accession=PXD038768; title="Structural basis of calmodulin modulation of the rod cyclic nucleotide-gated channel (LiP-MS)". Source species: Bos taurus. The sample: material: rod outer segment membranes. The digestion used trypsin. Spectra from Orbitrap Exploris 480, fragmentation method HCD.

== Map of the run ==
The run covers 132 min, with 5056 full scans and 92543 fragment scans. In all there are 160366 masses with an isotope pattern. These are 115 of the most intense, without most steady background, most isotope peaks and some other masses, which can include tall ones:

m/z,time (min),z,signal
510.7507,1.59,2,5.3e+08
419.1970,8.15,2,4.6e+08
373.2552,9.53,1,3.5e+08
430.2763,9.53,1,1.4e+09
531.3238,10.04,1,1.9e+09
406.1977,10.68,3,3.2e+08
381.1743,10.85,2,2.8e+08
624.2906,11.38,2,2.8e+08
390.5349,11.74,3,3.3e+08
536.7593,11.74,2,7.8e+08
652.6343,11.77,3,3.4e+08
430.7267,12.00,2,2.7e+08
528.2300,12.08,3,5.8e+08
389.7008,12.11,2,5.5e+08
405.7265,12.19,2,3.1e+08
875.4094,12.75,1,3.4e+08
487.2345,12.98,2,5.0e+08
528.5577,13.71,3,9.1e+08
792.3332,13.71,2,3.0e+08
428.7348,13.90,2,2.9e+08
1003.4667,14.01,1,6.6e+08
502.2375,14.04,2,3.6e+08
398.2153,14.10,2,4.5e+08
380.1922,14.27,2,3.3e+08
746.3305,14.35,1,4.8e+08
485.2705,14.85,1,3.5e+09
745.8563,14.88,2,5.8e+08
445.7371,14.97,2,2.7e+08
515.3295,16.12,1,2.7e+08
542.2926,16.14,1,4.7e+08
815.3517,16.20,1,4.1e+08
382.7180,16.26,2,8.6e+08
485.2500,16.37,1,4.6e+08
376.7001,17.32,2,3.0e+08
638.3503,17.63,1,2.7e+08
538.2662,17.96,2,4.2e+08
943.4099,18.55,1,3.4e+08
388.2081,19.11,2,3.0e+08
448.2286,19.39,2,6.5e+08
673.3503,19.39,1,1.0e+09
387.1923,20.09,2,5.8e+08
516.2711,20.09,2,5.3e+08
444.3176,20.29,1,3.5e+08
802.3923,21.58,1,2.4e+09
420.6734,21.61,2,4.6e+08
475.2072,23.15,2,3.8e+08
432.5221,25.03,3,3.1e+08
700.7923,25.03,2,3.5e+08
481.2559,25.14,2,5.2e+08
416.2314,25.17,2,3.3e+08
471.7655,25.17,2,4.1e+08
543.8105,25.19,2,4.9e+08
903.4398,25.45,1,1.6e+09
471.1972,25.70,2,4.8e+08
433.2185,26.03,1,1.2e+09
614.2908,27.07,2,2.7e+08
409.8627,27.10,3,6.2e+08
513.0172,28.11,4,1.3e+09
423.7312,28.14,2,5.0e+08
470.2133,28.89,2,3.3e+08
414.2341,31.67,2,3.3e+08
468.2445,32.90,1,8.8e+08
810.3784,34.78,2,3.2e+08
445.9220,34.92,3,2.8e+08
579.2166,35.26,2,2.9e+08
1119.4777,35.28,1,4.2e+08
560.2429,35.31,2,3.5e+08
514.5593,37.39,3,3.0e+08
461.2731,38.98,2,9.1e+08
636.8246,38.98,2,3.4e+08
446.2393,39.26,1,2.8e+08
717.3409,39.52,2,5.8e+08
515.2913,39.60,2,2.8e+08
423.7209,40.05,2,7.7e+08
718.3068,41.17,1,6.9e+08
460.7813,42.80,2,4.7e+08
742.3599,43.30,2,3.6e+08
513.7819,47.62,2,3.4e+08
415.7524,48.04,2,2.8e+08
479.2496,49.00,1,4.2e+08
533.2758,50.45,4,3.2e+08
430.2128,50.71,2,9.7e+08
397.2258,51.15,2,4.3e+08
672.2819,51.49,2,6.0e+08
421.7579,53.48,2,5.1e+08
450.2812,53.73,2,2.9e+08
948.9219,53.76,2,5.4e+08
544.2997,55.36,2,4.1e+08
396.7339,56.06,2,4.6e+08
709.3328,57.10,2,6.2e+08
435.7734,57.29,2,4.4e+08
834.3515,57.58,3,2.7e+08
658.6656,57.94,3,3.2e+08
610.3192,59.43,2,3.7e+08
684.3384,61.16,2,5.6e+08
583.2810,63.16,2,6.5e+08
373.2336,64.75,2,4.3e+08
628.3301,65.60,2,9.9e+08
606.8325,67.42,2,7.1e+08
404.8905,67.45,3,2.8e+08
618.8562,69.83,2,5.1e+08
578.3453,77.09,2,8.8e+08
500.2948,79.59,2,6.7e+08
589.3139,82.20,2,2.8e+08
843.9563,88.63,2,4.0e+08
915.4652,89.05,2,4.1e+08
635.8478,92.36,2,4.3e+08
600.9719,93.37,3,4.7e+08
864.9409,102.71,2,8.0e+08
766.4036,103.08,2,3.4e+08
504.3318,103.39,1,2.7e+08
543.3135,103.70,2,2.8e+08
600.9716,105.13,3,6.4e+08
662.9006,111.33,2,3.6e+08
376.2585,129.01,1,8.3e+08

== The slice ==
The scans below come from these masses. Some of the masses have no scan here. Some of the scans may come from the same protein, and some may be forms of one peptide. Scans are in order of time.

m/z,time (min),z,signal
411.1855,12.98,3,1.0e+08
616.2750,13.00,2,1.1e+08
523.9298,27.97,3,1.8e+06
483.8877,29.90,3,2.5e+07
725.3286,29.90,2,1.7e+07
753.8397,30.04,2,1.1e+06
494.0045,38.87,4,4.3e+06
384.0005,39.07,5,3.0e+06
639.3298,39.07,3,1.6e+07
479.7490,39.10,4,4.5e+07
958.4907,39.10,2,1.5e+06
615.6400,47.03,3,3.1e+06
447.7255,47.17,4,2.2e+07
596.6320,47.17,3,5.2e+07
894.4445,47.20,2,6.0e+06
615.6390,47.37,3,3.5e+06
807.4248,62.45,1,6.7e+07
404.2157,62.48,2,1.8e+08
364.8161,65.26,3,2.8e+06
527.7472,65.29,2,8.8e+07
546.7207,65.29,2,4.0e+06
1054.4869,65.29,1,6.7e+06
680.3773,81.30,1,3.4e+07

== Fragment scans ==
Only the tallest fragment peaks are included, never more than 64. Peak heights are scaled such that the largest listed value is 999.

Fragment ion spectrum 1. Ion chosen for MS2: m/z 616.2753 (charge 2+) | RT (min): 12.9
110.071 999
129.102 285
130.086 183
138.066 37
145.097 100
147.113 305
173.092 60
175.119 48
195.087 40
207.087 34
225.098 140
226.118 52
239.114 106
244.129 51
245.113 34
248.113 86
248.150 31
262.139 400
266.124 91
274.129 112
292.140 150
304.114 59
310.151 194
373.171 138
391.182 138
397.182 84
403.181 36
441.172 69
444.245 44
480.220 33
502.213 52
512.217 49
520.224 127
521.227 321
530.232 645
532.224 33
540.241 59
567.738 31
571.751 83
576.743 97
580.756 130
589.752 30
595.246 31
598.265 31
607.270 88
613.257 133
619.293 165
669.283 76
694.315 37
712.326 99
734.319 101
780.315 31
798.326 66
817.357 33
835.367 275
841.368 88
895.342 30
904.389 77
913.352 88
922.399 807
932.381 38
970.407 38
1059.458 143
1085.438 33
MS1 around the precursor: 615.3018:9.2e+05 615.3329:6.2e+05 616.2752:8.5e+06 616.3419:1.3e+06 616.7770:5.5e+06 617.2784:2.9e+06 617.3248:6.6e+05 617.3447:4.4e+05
Interpreted peaks: 147.113 y1 +K, 262.139 y2 +D, 391.182 y3 +E, 520.224 y4 +E, 619.293 y5 +V, 734.319 y6 +D, 835.367 y7 +T, 922.399 y8 +S, 1059.458 y9 +H, 530.232 y9^2, 580.756 y10^2 +T, 173.092 b2 +AT, 310.151 b3 +H, 397.182 b4 +S, 613.257 b6 +TD, 712.326 b7 +V, 841.368 b8 +E, 970.407 b9 +E, 1085.438 b10 +D, 129.102 y1-H2O, 130.086 y1-NH3, 244.129 y2-H2O, 245.113 y2-NH3, 373.171 y3-H2O, 502.213 y4-H2O, 817.357 y7-H2O, 904.389 y8-H2O, 521.227 y9-H2O^2, 571.751 y10-H2O^2, 292.140 b3-H2O, 480.220 b5-H2O, 595.246 b6-H2O, 694.315 b7-H2O, 145.097 a2, 607.270 p-H2O^2, 207.087 int(HS-H2O), 225.098 int(HS), 239.114 int(TH), 304.114 int(STD), 403.181 int(STDV), 441.172 int(HSTD), 110.071 imm H
Proposed sequence: ATHSTDVEEDK
Probability: 0.99
Source protein: S-arrestin (SAG, P08168)

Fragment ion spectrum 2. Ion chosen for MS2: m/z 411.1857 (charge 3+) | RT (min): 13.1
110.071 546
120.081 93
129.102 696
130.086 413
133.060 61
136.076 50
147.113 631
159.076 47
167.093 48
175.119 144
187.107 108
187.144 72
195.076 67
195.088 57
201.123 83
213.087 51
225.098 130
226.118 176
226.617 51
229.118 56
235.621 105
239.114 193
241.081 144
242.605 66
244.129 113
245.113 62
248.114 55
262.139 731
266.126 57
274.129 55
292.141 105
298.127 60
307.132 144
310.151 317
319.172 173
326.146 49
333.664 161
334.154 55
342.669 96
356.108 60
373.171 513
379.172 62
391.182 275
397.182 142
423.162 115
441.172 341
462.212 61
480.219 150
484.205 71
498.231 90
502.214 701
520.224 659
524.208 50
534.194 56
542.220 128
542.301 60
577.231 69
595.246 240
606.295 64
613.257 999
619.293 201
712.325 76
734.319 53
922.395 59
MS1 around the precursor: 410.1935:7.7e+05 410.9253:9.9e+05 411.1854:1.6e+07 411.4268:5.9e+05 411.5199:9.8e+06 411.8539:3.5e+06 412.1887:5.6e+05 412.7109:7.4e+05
Same neutral mass as scan 1, in a different charge state and at about the same time. The peaks in common include scan 1's b7, y1, y2, y3, y4, y5, y6 and y8.
Interpreted peaks: 147.113 y1 +K, 262.139 y2 +D, 391.182 y3 +E, 520.224 y4 +E, 619.293 y5 +V, 734.319 y6 +D, 922.395 y8 +ST, 310.151 b3 +ATH, 397.182 b4 +S, 498.231 b5 +T, 613.257 b6 +D, 307.132 b6^2, 712.325 b7 +V, 129.102 y1-H2O, 130.086 y1-NH3, 244.129 y2-H2O, 245.113 y2-NH3, 373.171 y3-H2O, 502.214 y4-H2O, 292.141 b3-H2O, 379.172 b4-H2O, 480.219 b5-H2O, 595.246 b6-H2O, 298.127 b6-H2O^2, 201.123 int(VE-CO), 225.098 int(HS), 229.118 int(VE), 239.114 int(TH), 326.146 int(THS), 441.172 int(HSTD), 110.071 imm H
Proposed sequence: ATHSTDVEEDK
Probability: 0.99
Source protein: S-arrestin (SAG, P08168)

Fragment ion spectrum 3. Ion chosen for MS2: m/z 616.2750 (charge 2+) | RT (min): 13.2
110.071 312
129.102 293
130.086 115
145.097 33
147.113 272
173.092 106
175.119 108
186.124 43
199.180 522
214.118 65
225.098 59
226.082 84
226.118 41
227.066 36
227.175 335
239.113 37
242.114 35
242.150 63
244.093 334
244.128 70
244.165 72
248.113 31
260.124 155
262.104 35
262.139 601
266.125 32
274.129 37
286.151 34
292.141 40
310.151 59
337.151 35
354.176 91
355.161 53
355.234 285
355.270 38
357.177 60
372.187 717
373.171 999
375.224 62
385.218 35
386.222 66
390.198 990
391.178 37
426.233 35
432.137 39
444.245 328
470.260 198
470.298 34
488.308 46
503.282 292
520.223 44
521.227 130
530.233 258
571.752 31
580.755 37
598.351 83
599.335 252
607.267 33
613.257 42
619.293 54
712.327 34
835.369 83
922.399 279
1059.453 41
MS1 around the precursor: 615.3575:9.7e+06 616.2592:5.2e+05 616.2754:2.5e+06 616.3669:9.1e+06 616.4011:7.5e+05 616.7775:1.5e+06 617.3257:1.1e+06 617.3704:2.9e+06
The same neutral mass as scan 2, in a different charge state and at about the same time. Shared peaks include scan 2's b6, b7, y1, y2, y3, y4, y5 and y8.
Interpreted peaks: 147.113 y1 +K, 262.139 y2 +D, 391.178 y3 +E, 520.223 y4 +E, 619.293 y5 +V, 835.369 y7 +TD, 922.399 y8 +S, 1059.453 y9 +H, 530.233 y9^2, 580.755 y10^2 +T, 173.092 b2 +AT, 310.151 b3 +H, 613.257 b6 +STD, 712.327 b7 +V, 129.102 y1-H2O, 130.086 y1-NH3, 244.128 y2-H2O, 373.171 y3-H2O, 521.227 y9-H2O^2, 571.752 y10-H2O^2, 292.141 b3-H2O, 145.097 a2, 607.267 p-H2O^2, 110.071 imm H
Proposed sequence: ATHSTDVEEDK
Probability: 0.99
Source protein: S-arrestin (SAG, P08168)

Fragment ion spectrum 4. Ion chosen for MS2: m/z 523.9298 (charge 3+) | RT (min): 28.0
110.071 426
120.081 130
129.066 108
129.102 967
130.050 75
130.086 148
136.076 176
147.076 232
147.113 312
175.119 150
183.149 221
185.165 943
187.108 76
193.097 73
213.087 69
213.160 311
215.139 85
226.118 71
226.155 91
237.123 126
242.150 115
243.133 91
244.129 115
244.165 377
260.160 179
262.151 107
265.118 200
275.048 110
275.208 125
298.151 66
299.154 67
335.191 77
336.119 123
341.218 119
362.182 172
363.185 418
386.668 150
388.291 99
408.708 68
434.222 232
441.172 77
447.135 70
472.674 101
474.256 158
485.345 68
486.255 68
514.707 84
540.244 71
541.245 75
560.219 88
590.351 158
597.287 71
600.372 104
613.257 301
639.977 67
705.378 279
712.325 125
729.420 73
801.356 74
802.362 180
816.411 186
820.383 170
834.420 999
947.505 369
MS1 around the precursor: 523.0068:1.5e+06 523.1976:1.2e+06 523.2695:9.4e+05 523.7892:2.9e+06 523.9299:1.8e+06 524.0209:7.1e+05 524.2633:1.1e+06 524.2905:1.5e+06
Relative to scan 1, the neutral mass is about 338.23 Da heavier. The peaks in common include that scan's b6, b7 and y1. Shifted by that mass: that scan's y2 to 600.372 (y5 here), y3 to 729.420 (y6 here).
Interpreted peaks: 147.113 y1 +K, 244.165 y2 +P, 485.345 y4 +KI, 600.372 y5 +D, 729.420 y6 +E, 613.257 b6, 712.325 b7 +V, 129.102 y1-H2O, 130.086 y1-NH3, 226.155 y2-H2O, 110.071 imm H
Proposed sequence: ATHSTDVEEDKIPK
Probability: 0.99
Source protein: S-arrestin (SAG, P08168)

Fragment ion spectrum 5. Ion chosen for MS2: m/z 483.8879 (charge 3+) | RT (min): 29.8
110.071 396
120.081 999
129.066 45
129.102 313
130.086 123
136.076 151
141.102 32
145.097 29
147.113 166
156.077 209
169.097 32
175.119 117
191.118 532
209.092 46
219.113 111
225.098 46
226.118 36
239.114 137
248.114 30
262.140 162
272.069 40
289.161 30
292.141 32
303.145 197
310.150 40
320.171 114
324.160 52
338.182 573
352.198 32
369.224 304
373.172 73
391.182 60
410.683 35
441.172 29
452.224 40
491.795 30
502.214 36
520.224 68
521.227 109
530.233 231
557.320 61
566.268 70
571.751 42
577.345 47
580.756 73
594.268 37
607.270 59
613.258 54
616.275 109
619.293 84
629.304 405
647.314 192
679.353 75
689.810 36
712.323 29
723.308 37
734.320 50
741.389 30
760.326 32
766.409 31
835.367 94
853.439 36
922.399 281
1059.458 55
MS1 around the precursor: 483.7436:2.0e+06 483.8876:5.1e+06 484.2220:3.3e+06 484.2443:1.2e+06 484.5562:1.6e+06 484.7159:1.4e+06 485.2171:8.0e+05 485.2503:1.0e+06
Against scan 1, the neutral mass is about 218.11 Da heavier. The peaks in common include that scan's y2, y3, y4, y5, y6, y7, y8 and y10^2.
Interpreted peaks: 147.113 y1 +K, 262.140 y2 +D, 391.182 y3 +E, 520.224 y4 +E, 619.293 y5 +V, 310.150 y5^2, 734.320 y6 +D, 835.367 y7 +T, 922.399 y8 +S, 580.756 y10^2 +TH, 616.275 y11^2 +A, 689.810 y12^2 +F, 219.113 b2 +AF, 129.102 y1-H2O, 130.086 y1-NH3, 373.172 y3-H2O, 502.214 y4-H2O, 571.751 y10-H2O^2, 607.270 y11-H2O^2, 191.118 a2, 225.098 int(HS), 239.114 int(TH), 441.172 int(HSTD), 110.071 imm H, 120.081 imm F
Proposed sequence: AFATHSTDVEEDK
Probability: 0.99
Source protein: S-arrestin (SAG, P08168)

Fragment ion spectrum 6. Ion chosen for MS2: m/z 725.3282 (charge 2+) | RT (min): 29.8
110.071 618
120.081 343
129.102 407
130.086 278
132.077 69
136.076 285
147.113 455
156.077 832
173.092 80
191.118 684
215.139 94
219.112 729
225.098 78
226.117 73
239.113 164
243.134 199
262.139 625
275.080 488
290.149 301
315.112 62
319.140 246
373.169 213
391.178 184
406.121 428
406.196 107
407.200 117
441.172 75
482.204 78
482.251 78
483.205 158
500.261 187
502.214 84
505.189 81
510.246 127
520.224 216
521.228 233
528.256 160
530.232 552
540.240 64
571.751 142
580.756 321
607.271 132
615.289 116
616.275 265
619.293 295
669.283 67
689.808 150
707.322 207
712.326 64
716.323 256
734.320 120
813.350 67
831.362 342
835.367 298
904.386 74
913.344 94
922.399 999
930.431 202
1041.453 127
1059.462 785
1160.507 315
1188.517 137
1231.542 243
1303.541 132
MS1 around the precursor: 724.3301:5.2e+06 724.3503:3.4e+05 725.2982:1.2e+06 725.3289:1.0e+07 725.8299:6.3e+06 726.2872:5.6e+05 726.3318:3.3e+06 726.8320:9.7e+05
Same neutral mass as scan 5, at another charge and at about the same time. The peaks in common include that scan's y4, y5, y6, y7, y8, y10^2, y11^2 and y12^2.
Interpreted peaks: 147.113 y1 +K, 262.139 y2 +D, 391.178 y3 +E, 520.224 y4 +E, 619.293 y5 +V, 734.320 y6 +D, 835.367 y7 +T, 922.399 y8 +S, 1160.507 y10 +TH, 580.756 y10^2, 1231.542 y11 +A, 616.275 y11^2, 689.808 y12^2 +F, 219.112 b2 +AF, 290.149 b3 +A, 528.256 b5 +TH, 615.289 b6 +S, 831.362 b8 +TD, 930.431 b9 +V, 1188.517 b11 +EE, 1303.541 b12 +D, 129.102 y1-H2O, 130.086 y1-NH3, 373.169 y3-H2O, 502.214 y4-H2O, 904.386 y8-H2O, 571.751 y10-H2O^2, 607.271 y11-H2O^2, 510.246 b5-H2O, 813.350 b8-H2O, 1041.453 b10-H2O, 191.118 a2, 500.261 a5, 173.092 int(AT), 225.098 int(HS), 239.113 int(TH), 441.172 int(HSTD), 110.071 imm H, 120.081 imm F
Proposed sequence: AFATHSTDVEEDK
Probability: 0.99
Source protein: S-arrestin (SAG, P08168)

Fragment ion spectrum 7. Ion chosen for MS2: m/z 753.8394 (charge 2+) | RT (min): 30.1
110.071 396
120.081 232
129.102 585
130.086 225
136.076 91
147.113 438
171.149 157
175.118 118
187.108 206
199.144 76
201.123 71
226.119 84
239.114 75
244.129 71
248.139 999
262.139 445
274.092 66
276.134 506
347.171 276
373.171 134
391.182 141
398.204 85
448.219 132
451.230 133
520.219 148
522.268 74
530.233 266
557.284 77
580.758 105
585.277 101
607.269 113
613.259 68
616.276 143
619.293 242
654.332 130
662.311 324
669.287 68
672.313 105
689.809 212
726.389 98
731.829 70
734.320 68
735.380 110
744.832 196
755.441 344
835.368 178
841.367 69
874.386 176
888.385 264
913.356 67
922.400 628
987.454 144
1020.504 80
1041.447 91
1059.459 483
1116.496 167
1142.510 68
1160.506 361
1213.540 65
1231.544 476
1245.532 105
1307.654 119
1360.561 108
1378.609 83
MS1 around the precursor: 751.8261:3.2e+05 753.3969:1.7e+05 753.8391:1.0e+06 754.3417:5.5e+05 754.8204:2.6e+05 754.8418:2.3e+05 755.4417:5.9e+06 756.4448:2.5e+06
Relative to scan 5, the neutral mass is about 57.02 Da heavier. The peaks in common include scan 5's y4, y5, y6, y7, y8, y10^2, y11^2 and y12^2. Shifted by that mass: scan 5's b2 to 276.134.
Interpreted peaks: 147.113 y1 +K, 262.139 y2 +D, 391.182 y3 +E, 520.219 y4 +E, 619.293 y5 +V, 734.320 y6 +D, 835.368 y7 +T, 922.400 y8 +S, 1059.459 y9 +H, 530.233 y9^2, 1160.506 y10 +T, 580.758 y10^2, 1231.544 y11 +A, 616.276 y11^2, 1378.609 y12 +F, 689.809 y12^2, 276.134 b2 +(cam)-AF, 347.171 b3 +A, 448.219 b4 +T, 585.277 b5 +H, 672.313 b6 +S, 888.385 b8 +TD, 987.454 b9 +V, 1116.496 b10 +E, 1245.532 b11 +E, 1360.561 b12 +D, 129.102 y1-H2O, 130.086 y1-NH3, 244.129 y2-H2O, 373.171 y3-H2O, 1041.447 y9-H2O, 1213.540 y11-H2O, 607.269 y11-H2O^2, 248.139 a2, 557.284 a5, 744.832 p-H2O^2, 239.114 int(TH), 110.071 imm H, 120.081 imm F
Proposed sequence: (cam)-AFATHSTDVEEDK
Probability: 0.85
Source protein: S-arrestin (SAG, P08168)

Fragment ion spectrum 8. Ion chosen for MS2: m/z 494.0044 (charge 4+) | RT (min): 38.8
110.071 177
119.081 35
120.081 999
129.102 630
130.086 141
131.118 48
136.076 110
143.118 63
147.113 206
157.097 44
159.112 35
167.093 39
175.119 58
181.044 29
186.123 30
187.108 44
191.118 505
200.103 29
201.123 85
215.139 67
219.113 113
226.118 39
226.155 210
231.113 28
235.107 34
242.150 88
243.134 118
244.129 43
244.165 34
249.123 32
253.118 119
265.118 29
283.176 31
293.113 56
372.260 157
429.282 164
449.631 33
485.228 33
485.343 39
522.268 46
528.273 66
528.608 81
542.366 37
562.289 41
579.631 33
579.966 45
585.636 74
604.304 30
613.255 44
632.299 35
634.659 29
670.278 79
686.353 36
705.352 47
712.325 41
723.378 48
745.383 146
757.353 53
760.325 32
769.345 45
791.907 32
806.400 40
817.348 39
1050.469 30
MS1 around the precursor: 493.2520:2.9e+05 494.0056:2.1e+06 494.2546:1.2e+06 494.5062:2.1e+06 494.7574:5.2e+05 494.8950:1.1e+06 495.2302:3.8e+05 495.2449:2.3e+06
Interpreted peaks: nothing assigned
Proposed sequence: not identified

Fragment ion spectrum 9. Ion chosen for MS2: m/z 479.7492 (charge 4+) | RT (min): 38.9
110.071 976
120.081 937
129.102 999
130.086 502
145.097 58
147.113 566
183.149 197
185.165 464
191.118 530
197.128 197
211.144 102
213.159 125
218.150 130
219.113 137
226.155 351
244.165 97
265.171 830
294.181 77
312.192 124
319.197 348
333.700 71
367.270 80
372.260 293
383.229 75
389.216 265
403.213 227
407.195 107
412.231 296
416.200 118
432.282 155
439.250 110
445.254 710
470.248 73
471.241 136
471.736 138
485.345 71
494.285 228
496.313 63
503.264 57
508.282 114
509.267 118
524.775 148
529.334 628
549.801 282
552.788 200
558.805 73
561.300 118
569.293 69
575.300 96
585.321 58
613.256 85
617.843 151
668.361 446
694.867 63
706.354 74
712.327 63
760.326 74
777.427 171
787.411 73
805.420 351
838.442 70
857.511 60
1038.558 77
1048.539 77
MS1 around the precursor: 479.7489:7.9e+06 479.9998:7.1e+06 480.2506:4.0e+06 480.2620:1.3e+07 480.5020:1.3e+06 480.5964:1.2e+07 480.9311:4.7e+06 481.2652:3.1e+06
Compared with scan 5, the neutral mass is about 466.33 Da heavier. The peaks in common include that scan's b2 and y1. Shifted by that mass: that scan's y3 to 857.511 (y7 here).
Interpreted peaks: 147.113 y1 +K, 372.260 y3 +PK, 485.345 y4 +I, 857.511 y7 +EDK, 694.867 y12^2, 509.267 y13^3 +H, 219.113 b2 +AF, 129.102 y1-H2O, 130.086 y1-NH3, 191.118 a2, 110.071 imm H, 120.081 imm F
Proposed sequence: AFATHSTDVEEDKIPKK
Probability: 0.90
Source protein: S-arrestin (SAG, P08168)

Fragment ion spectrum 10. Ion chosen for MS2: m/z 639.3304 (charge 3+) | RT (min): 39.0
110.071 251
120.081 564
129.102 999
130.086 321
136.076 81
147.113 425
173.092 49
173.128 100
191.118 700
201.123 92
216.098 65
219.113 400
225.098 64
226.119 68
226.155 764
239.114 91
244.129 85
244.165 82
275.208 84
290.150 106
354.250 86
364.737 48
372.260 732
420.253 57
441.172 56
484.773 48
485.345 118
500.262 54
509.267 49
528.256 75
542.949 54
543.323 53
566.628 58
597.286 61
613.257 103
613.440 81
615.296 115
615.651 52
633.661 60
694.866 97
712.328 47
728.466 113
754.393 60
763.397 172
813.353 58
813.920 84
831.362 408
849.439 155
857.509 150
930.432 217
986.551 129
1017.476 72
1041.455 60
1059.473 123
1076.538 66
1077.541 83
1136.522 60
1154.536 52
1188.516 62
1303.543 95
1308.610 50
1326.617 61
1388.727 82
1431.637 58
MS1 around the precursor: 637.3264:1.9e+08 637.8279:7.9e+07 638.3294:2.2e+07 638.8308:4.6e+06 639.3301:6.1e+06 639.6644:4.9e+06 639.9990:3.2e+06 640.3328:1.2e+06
The same neutral mass as scan 9, in a different charge state and at about the same time. Shared peaks include scan 9's b2, y1, y3, y4, y7 and y12^2.
Interpreted peaks: 147.113 y1 +K, 275.208 y2 +K, 372.260 y3 +P, 485.345 y4 +I, 613.440 y5 +K, 728.466 y6 +D, 364.737 y6^2, 857.509 y7 +E, 986.551 y8 +E, 1388.727 y12, 694.866 y12^2, 763.397 y13^2 +H, 813.920 y14^2 +T, 542.949 y14^3, 849.439 y15^2 +A, 566.628 y15^3, 615.651 y16^3 +F, 219.113 b2 +AF, 290.150 b3 +A, 528.256 b5 +TH, 831.362 b8 +STD, 930.432 b9 +V, 1059.473 b10 +E, 1188.516 b11 +E, 1303.543 b12 +D, 1431.637 b13 +K, 129.102 y1-H2O, 130.086 y1-NH3, 354.250 y3-H2O, 420.253 y7-H2O^2, 484.773 y8-H2O^2, 754.393 y13-H2O^2, 813.353 b8-H2O, 1041.455 b10-H2O, 191.118 a2, 500.262 a5, 633.661 p-NH3^3, 173.092 int(AT), 225.098 int(HS), 226.155 int(PK), 239.114 int(TH), 244.129 int(DK), 441.172 int(HSTD), 110.071 imm H, 120.081 imm F
Proposed sequence: AFATHSTDVEEDKIPKK
Probability: 0.99
Source protein: S-arrestin (SAG, P08168)

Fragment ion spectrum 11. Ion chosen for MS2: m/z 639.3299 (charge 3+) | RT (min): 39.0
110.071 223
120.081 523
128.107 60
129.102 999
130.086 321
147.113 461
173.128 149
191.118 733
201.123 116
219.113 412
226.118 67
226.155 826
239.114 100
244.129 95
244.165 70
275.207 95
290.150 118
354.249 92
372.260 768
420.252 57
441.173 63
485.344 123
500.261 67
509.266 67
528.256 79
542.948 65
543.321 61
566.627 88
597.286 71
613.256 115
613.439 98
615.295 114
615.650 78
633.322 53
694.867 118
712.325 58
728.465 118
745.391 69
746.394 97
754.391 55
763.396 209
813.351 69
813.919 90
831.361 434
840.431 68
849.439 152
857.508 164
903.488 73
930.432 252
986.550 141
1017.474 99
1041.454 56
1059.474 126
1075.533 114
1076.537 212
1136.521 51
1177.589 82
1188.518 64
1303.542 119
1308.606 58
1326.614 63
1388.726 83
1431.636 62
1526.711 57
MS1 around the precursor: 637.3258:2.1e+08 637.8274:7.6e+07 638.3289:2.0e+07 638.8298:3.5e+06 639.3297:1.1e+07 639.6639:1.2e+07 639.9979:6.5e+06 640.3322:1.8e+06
The same neutral mass as scan 9, at another charge and at about the same time. Shared peaks include scan 9's b2, y1, y3, y4, y7 and y12^2.
Interpreted peaks: 147.113 y1 +K, 275.207 y2 +K, 372.260 y3 +P, 485.344 y4 +I, 613.439 y5 +K, 728.465 y6 +D, 857.508 y7 +E, 986.550 y8 +E, 1388.726 y12, 694.867 y12^2, 763.396 y13^2 +H, 813.919 y14^2 +T, 542.948 y14^3, 849.439 y15^2 +A, 566.627 y15^3, 615.650 y16^3 +F, 219.113 b2 +AF, 290.150 b3 +A, 528.256 b5 +TH, 831.361 b8 +STD, 930.432 b9 +V, 1059.474 b10 +E, 1188.518 b11 +E, 1303.542 b12 +D, 1431.636 b13 +K, 129.102 y1-H2O, 130.086 y1-NH3, 354.249 y3-H2O, 420.252 y7-H2O^2, 754.391 y13-H2O^2, 840.431 y15-H2O^2, 813.351 b8-H2O, 1041.454 b10-H2O, 1526.711 b14-H2O, 191.118 a2, 500.261 a5, 633.322 p-H2O^3, 226.155 int(PK), 239.114 int(TH), 244.129 int(DK), 441.173 int(HSTD), 110.071 imm H, 120.081 imm F
Proposed sequence: AFATHSTDVEEDKIPKK
Probability: 0.99
Source protein: S-arrestin (SAG, P08168)

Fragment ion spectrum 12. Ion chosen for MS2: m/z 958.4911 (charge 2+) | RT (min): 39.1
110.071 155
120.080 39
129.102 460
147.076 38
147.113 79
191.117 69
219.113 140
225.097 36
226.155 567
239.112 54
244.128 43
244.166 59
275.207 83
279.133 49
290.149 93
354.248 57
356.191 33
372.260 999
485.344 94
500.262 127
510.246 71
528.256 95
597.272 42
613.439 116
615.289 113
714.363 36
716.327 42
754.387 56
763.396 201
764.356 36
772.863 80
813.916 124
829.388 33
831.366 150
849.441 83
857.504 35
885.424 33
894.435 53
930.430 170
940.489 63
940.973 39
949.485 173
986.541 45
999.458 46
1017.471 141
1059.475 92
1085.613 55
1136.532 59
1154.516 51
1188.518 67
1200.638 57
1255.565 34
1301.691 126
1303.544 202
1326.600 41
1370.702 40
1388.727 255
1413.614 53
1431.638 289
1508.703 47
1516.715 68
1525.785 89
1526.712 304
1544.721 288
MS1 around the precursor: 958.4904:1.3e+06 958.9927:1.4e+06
Same neutral mass as scan 9, at another charge and at about the same time. Recurring here: scan 9's b2, y1, y3, y4 and y7.
Interpreted peaks: 147.113 y1 +K, 275.207 y2 +K, 372.260 y3 +P, 485.344 y4 +I, 613.439 y5 +K, 857.504 y7 +ED, 986.541 y8 +E, 1085.613 y9 +V, 1200.638 y10 +D, 1301.691 y11 +T, 1388.727 y12 +S, 1525.785 y13 +H, 763.396 y13^2, 813.916 y14^2 +T, 849.441 y15^2 +A, 219.113 b2 +AF, 290.149 b3 +A, 528.256 b5 +TH, 615.289 b6 +S, 831.366 b8 +TD, 930.430 b9 +V, 1059.475 b10 +E, 1188.518 b11 +E, 1303.544 b12 +D, 1431.638 b13 +K, 1544.721 b14 +I, 772.863 b14^2, 129.102 y1-H2O, 354.248 y3-H2O, 1370.702 y12-H2O, 754.387 y13-H2O^2, 510.246 b5-H2O, 597.272 b6-H2O, 1413.614 b13-H2O, 1526.712 b14-H2O, 764.356 b14-NH3^2, 191.117 a2, 500.262 a5, 949.485 p-H2O^2, 225.097 int(HS), 226.155 int(PK), 239.112 int(TH), 244.128 int(DK), 110.071 imm H, 120.080 imm F
Proposed sequence: AFATHSTDVEEDKIPKK
Probability: 0.99
Source protein: S-arrestin (SAG, P08168)

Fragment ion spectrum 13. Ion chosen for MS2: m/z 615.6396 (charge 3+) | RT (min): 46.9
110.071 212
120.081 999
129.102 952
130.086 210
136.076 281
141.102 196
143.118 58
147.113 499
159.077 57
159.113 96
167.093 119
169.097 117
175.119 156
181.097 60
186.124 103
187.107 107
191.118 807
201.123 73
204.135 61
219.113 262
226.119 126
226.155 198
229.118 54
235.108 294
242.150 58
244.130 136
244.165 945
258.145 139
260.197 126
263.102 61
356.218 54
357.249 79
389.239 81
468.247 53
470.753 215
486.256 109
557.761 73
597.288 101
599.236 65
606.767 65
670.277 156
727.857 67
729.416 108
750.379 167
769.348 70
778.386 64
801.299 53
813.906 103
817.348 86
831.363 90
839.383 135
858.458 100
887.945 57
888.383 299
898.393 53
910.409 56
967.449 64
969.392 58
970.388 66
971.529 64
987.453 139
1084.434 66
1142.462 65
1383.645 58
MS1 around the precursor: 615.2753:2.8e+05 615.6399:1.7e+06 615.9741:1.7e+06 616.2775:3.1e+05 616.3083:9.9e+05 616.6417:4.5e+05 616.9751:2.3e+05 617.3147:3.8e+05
Compared with scan 12, the neutral mass is about 71.07 Da lighter. Shared peaks include scan 12's b2 and y1. Moved by the same mass, divided by the ion's charge: scan 12's y13^2 to 727.857 (y12^2 here), y14^2 to 778.386 (y13^2 here), y15^2 to 813.906 (y14^2 here).
Interpreted peaks: 147.113 y1 +K, 244.165 y2 +P, 357.249 y3 +I, 729.416 y6 +EDK, 858.458 y7 +E, 727.857 y12^2, 778.386 y13^2 +T, 813.906 y14^2 +A, 219.113 b2 +AF, 888.383 b8, 987.453 b9 +V, 129.102 y1-H2O, 130.086 y1-NH3, 226.155 y2-H2O, 470.753 y8-NH3^2, 191.118 a2, 201.123 int(VE-CO), 229.118 int(VE), 244.130 int(DK), 486.256 int(EDKI), 110.071 imm H, 120.081 imm F
Proposed sequence: AFATH(cam)STDVEEDKIPK
Probability: 0.60
Other candidates: AFATHSTD(cam)VEEDKIPK, probability 0.10
These differ only in where the modification sits.
Source protein: S-arrestin (SAG, P08168), if the peptide is right

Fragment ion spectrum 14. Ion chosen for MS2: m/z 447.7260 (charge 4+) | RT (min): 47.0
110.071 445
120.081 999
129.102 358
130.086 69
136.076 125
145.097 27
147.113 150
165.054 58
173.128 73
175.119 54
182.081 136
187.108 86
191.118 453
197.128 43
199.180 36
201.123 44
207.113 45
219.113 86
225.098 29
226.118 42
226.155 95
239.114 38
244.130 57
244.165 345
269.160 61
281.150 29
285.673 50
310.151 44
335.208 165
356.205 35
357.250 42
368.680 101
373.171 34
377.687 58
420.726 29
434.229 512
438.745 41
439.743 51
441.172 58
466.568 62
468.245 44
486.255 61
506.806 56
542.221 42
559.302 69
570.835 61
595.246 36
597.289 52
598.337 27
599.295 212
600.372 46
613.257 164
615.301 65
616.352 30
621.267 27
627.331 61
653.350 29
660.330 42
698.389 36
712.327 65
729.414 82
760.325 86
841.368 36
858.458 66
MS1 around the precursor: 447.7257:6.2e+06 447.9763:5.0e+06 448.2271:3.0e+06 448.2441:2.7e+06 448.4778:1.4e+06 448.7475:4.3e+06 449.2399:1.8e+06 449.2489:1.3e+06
Compared with scan 12, this peptide measures about 128.09 Da lighter. The peaks in common include scan 12's b2 and y1. Moved by the same mass: scan 12's y3 to 244.165 (y2 here), y4 to 357.250 (y3 here), y7 to 729.414 (y6 here), y8 to 858.458 (y7 here).
Interpreted peaks: 147.113 y1 +K, 244.165 y2 +P, 357.250 y3 +I, 600.372 y5 +DK, 729.414 y6 +E, 858.458 y7 +E, 466.568 y12^3, 219.113 b2 +AF, 129.102 y1-H2O, 130.086 y1-NH3, 226.155 y2-H2O, 356.205 y6-H2O^2, 420.726 y7-H2O^2, 191.118 a2, 225.098 int(HS), 239.114 int(TH), 244.130 int(DK), 310.151 int(ATH), 373.171 int(EDK), 441.172 int(HSTD), 486.255 int(EDKI), 110.071 imm H, 120.081 imm F
Proposed sequence: AFATHSTDVEEDKIPK
Probability: 0.99
Source protein: S-arrestin (SAG, P08168)

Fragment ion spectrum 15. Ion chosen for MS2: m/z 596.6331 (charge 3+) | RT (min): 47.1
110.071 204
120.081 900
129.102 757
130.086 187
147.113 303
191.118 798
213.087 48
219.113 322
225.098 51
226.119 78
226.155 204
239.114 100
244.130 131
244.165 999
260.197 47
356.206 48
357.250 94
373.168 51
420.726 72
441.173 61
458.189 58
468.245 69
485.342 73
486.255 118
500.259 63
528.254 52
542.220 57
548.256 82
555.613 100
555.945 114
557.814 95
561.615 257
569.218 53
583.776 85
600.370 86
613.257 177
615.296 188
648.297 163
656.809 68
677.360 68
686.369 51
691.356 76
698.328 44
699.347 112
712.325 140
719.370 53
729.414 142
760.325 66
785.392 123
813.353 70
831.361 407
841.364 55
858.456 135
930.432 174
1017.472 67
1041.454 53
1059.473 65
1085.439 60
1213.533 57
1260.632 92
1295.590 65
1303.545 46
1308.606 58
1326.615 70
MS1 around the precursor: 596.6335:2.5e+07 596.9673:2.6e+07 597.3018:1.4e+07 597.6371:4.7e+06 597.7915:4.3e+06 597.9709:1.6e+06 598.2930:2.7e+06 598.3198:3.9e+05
Same neutral mass as scan 14, at another charge and at about the same time. The peaks in common include that scan's b2, y1, y2, y3, y5, y6 and y7.
Interpreted peaks: 147.113 y1 +K, 244.165 y2 +P, 357.250 y3 +I, 485.342 y4 +K, 600.370 y5 +D, 729.414 y6 +E, 858.456 y7 +E, 1260.632 y11, 699.347 y12^2 +H, 785.392 y14^2 +AT, 219.113 b2 +AF, 528.254 b5 +ATH, 831.361 b8 +STD, 930.432 b9 +V, 1059.473 b10 +E, 1303.545 b12 +ED, 129.102 y1-H2O, 130.086 y1-NH3, 226.155 y2-H2O, 356.206 y6-H2O^2, 420.726 y7-H2O^2, 698.328 b7-H2O, 813.353 b8-H2O, 1041.454 b10-H2O, 191.118 a2, 500.259 a5, 225.098 int(HS), 239.114 int(TH), 244.130 int(DK), 373.168 int(EDK), 441.173 int(HSTD), 486.255 int(EDKI), 110.071 imm H, 120.081 imm F
Proposed sequence: AFATHSTDVEEDKIPK
Probability: 0.99
Source protein: S-arrestin (SAG, P08168)

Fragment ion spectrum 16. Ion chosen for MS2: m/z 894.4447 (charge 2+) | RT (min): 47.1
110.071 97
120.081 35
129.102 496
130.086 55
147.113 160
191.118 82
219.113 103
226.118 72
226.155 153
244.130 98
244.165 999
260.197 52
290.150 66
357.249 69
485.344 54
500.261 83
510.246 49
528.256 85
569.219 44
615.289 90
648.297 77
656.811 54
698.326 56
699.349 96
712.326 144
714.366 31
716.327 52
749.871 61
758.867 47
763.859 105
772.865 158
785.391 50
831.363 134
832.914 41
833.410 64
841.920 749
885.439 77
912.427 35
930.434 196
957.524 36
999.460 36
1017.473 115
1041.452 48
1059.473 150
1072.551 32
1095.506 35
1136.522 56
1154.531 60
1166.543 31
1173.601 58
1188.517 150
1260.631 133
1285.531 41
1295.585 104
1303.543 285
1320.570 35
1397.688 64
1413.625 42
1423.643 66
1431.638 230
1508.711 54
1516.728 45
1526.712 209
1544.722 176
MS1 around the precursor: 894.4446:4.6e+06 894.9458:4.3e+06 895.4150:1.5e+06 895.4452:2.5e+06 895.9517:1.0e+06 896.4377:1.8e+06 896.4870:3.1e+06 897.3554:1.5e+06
The same neutral mass as scan 14, at another charge and at about the same time. Recurring here: that scan's b2, y1, y2 and y3.
Interpreted peaks: 147.113 y1 +K, 244.165 y2 +P, 357.249 y3 +I, 485.344 y4 +K, 957.524 y8, 1072.551 y9 +D, 1173.601 y10 +T, 1260.631 y11 +S, 1397.688 y12 +H, 699.349 y12^2, 749.871 y13^2 +T, 785.391 y14^2 +A, 219.113 b2 +AF, 290.150 b3 +A, 528.256 b5 +TH, 615.289 b6 +S, 831.363 b8 +TD, 930.434 b9 +V, 1059.473 b10 +E, 1188.517 b11 +E, 1303.543 b12 +D, 1431.638 b13 +K, 1544.722 b14 +I, 772.865 b14^2, 129.102 y1-H2O, 130.086 y1-NH3, 226.155 y2-H2O, 510.246 b5-H2O, 698.326 b7-H2O, 912.427 b9-H2O, 1285.531 b12-H2O, 1413.625 b13-H2O, 1526.712 b14-H2O, 763.859 b14-H2O^2, 191.118 a2, 500.261 a5, 1516.728 a14, 885.439 p-H2O^2, 244.130 int(DK), 110.071 imm H, 120.081 imm F
Proposed sequence: AFATHSTDVEEDKIPK
Probability: 0.99
Source protein: S-arrestin (SAG, P08168)

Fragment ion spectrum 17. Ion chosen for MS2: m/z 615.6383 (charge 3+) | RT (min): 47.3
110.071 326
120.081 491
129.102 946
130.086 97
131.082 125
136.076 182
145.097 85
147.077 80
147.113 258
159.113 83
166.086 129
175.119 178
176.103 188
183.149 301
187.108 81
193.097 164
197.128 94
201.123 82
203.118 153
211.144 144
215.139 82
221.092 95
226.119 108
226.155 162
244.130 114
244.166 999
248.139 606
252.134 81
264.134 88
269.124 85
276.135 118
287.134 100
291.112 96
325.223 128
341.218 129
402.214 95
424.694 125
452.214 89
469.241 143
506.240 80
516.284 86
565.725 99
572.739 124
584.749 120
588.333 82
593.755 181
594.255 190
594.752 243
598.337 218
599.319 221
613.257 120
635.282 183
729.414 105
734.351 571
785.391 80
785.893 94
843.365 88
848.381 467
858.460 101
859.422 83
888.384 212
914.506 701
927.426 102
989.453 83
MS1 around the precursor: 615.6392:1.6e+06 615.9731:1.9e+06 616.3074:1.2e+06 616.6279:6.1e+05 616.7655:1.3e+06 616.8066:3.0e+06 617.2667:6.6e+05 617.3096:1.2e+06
Interpreted peaks: 147.113 y1 +K, 244.166 y2 +P, 729.414 y6, 858.460 y7 +E, 785.391 y14^2, 276.135 b2 +(cam)-AF, 888.384 b8, 129.102 y1-H2O, 130.086 y1-NH3, 226.155 y2-H2O, 248.139 a2, 110.071 imm H, 120.081 imm F, 785.893 y14^2 M+1
Proposed sequence: (cam)-AFATHSTDVEEDKIPK
Probability: 0.35
Source protein: S-arrestin (SAG, P08168), if the peptide is right

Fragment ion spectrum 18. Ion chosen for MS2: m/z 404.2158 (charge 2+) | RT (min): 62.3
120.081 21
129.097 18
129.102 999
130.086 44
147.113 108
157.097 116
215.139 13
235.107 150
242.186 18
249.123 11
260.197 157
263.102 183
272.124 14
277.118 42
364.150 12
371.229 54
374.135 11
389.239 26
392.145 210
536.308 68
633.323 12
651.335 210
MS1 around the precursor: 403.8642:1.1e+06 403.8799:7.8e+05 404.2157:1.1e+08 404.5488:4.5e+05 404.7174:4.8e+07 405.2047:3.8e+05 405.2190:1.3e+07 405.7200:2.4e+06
Interpreted peaks: 147.113 y1 +K, 260.197 y2 +I, 389.239 y3 +E, 536.308 y4 +F, 651.335 y5 +D, 157.097 b2 +GV, 272.124 b3 +D, 130.086 y1-NH3, 242.186 y2-H2O, 371.229 y3-H2O, 633.323 y5-H2O, 129.102 a2, 235.107 int(DF-CO), 249.123 int(FE-CO), 263.102 int(DF), 277.118 int(FE), 374.135 int(DFE-H2O), 392.145 int(DFE), 120.081 imm F
Proposed sequence: GVDFEIK
Probability: 0.99
Source protein: S-arrestin (SAG, P08168)

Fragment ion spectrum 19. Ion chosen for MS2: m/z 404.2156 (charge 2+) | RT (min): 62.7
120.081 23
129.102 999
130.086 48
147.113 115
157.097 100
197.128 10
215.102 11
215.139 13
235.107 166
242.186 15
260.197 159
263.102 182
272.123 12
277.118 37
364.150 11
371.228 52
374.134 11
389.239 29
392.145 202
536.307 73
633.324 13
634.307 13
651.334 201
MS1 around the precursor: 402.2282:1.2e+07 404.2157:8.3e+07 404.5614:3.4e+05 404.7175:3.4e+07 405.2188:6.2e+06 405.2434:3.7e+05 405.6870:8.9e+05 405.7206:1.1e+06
Same precursor as scan 18 and at about the same time. Recurring here: scan 18's b2, b3, y1, y2, y3, y4 and y5.
Interpreted peaks: 147.113 y1 +K, 260.197 y2 +I, 389.239 y3 +E, 536.307 y4 +F, 651.334 y5 +D, 157.097 b2 +GV, 272.123 b3 +D, 130.086 y1-NH3, 242.186 y2-H2O, 371.228 y3-H2O, 633.324 y5-H2O, 634.307 y5-NH3, 129.102 a2, 215.102 int(VD), 235.107 int(DF-CO), 263.102 int(DF), 277.118 int(FE), 374.134 int(DFE-H2O), 392.145 int(DFE), 120.081 imm F
Proposed sequence: GVDFEIK
Probability: 0.99
Source protein: S-arrestin (SAG, P08168)

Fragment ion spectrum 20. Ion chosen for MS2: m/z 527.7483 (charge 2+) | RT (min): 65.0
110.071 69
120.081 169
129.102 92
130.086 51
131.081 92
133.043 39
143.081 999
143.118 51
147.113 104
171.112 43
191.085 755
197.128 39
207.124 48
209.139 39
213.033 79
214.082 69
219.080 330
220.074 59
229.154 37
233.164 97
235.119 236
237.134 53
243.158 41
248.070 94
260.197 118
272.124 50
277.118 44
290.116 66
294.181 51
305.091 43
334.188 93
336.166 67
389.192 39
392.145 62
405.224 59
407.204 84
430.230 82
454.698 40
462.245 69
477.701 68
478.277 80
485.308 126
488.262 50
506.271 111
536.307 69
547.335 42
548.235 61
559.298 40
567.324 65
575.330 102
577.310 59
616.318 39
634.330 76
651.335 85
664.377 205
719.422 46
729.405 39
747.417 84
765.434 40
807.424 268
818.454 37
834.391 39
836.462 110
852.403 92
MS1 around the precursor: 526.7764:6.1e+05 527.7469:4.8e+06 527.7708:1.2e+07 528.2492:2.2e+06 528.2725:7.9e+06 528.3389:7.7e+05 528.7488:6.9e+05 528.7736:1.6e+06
Compared with scan 18, the neutral mass is about 247.06 Da heavier. The peaks in common include that scan's y1, y2, y4 and y5.
Interpreted peaks: 147.113 y1 +K, 260.197 y2 +I, 536.307 y4 +FE, 651.335 y5 +D, 807.424 y7 +GV, 248.070 b2 +SC(cam), 305.091 b3 +G, 129.102 y1-H2O, 130.086 y1-NH3, 220.074 a2, 120.081 imm F, 133.043 imm C(cam)
Proposed sequence: SC(cam)GVDFEIK
Probability: 0.99
Source protein: S-arrestin (SAG, P08168)

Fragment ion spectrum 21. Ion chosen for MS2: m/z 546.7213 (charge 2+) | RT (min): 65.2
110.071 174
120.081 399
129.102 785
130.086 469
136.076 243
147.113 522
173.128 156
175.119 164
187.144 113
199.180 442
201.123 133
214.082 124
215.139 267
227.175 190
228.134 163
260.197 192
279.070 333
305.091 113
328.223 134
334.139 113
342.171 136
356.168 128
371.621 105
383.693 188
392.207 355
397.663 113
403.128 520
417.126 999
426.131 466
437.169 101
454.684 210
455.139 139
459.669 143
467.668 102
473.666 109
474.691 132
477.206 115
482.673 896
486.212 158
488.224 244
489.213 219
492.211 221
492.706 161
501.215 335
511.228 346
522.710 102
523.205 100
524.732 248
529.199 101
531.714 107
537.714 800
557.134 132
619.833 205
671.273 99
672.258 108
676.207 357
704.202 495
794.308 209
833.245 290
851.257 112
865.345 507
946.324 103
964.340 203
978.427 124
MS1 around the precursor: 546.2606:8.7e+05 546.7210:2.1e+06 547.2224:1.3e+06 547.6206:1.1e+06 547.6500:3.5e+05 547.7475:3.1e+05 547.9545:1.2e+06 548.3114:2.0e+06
Compared with scan 20, this peptide measures about 37.95 Da heavier. Recurring here: scan 20's b3, y1 and y2.
Interpreted peaks: 147.113 y1 +K, 260.197 y2 +I, 305.091 b3 +SC(cam)G, 557.134 b5 +VD(ca), 704.202 b6 +F, 833.245 b7 +E, 946.324 b8 +I, 129.102 y1-H2O, 130.086 y1-NH3, 671.273 y5-H2O, 672.258 y5-NH3, 676.207 a6, 537.714 p-H2O^2, 120.081 imm F
Proposed sequence: SC(cam)GVDFEIK with a calcium ion in place of two protons (+37.947 Da) (unlocalised)
Probability: 0.90
Source protein: S-arrestin (SAG, P08168)

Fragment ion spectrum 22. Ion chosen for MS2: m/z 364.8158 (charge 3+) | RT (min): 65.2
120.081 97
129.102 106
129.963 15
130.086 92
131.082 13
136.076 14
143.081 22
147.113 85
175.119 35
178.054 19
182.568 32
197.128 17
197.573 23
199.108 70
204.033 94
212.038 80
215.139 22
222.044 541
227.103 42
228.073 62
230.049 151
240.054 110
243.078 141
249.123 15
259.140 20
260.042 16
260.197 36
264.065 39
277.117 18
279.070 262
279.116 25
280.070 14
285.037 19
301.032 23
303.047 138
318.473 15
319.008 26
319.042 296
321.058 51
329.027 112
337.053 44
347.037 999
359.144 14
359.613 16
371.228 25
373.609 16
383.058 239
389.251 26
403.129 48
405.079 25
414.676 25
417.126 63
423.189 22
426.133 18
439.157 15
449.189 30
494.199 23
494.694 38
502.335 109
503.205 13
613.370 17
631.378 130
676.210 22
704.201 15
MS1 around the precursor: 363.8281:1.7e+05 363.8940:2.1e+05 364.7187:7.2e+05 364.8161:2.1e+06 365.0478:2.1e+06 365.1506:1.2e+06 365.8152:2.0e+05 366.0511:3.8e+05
Interpreted peaks: 147.113 y1 +K, 260.197 y2 +I, 423.189 y7^2, 503.205 y8^2 +C(cam), 704.201 b6, 129.102 y1-H2O, 130.086 y1-NH3, 371.228 y3-H2O, 414.676 y7-NH3^2, 494.199 y8-H2O^2, 494.694 y8-NH3^2, 676.210 a6, 359.144 p-NH3^3, 120.081 imm F
Proposed sequence: SC(cam)GVDFEIK plus a calcium ion in place of two protons (+37.947 Da), site not determined
Probability: 0.40
Source protein: S-arrestin (SAG, P08168), if the peptide is right

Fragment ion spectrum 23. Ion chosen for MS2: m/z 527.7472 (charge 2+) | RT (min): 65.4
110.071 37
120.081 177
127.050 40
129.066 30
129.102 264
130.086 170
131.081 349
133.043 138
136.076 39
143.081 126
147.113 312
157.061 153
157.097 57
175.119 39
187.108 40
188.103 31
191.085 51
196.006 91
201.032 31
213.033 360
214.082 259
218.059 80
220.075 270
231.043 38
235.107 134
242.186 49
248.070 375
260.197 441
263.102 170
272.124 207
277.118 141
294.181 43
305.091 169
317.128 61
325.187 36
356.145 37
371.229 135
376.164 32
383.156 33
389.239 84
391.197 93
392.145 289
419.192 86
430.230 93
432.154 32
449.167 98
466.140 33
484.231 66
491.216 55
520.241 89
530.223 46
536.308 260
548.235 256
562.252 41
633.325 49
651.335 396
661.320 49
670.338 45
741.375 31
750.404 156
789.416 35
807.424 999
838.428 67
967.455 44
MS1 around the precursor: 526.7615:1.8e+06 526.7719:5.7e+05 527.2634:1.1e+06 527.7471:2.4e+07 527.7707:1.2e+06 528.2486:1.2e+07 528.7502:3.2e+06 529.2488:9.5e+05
Same precursor as scan 20 and at about the same time. The peaks in common include that scan's b2, b3, y1, y2, y4, y5 and y7.
Interpreted peaks: 147.113 y1 +K, 260.197 y2 +I, 389.239 y3 +E, 536.308 y4 +F, 651.335 y5 +D, 750.404 y6 +V, 807.424 y7 +G, 967.455 y8 +C(cam), 484.231 y8^2, 248.070 b2 +SC(cam), 305.091 b3 +G, 129.102 y1-H2O, 130.086 y1-NH3, 242.186 y2-H2O, 371.229 y3-H2O, 633.325 y5-H2O, 789.416 y7-H2O, 220.075 a2, 157.097 int(GV), 218.059 int(C(cam)G), 235.107 int(DF-CO), 263.102 int(DF), 272.124 int(GVD), 277.118 int(FE), 317.128 int(C(cam)GV), 392.145 int(DFE), 419.192 int(GVDF), 432.154 int(C(cam)GVD), 491.216 int(VDFE), 120.081 imm F, 133.043 imm C(cam)
Proposed sequence: SC(cam)GVDFEIK
Probability: 0.99
Source protein: S-arrestin (SAG, P08168)

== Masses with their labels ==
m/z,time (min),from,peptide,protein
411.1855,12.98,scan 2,ATHSTDVEEDK,SAG
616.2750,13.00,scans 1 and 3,ATHSTDVEEDK,SAG
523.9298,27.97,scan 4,ATHSTDVEEDKIPK,SAG
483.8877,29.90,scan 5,AFATHSTDVEEDK,SAG
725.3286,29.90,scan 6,AFATHSTDVEEDK,SAG
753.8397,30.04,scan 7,(cam)-AFATHSTDVEEDK,SAG
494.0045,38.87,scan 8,no label,-
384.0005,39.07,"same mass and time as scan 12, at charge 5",AFATHSTDVEEDKIPKK,SAG
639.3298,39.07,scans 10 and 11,AFATHSTDVEEDKIPKK,SAG
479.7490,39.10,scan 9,AFATHSTDVEEDKIPKK,SAG
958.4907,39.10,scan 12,AFATHSTDVEEDKIPKK,SAG
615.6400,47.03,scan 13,AFATH(cam)STDVEEDKIPK (uncertain),"SAG, if the peptide is right"
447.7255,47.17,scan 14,AFATHSTDVEEDKIPK,SAG
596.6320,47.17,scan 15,AFATHSTDVEEDKIPK,SAG
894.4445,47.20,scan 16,AFATHSTDVEEDKIPK,SAG
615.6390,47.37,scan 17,(cam)-AFATHSTDVEEDKIPK (only a guess),"SAG, if the peptide is right"
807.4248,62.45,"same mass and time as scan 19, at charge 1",GVDFEIK,SAG
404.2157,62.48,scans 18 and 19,GVDFEIK,SAG
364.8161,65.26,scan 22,SC(cam)GVDFEIK with a calcium ion in place of two protons (+37.947 Da) (unlocalised) (only a guess),"SAG, if the peptide is right"
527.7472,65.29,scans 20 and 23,SC(cam)GVDFEIK,SAG
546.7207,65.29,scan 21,"SC(cam)GVDFEIK plus a calcium ion in place of two protons (+37.947 Da), site not determined",SAG
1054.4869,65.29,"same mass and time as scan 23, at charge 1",SC(cam)GVDFEIK,SAG
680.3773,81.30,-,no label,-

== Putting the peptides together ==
- Scans 1, 2, 3, 4, 5, 6, 7, 9, 10, 11, 12, 14, 15, 16, 18, 19, 20, 21 and 23: 7 peptides of S-arrestin (SAG, P08168). These scans cover residues 142-167 of its 404 residues. Scans 13, 17 and 22 may belong here too.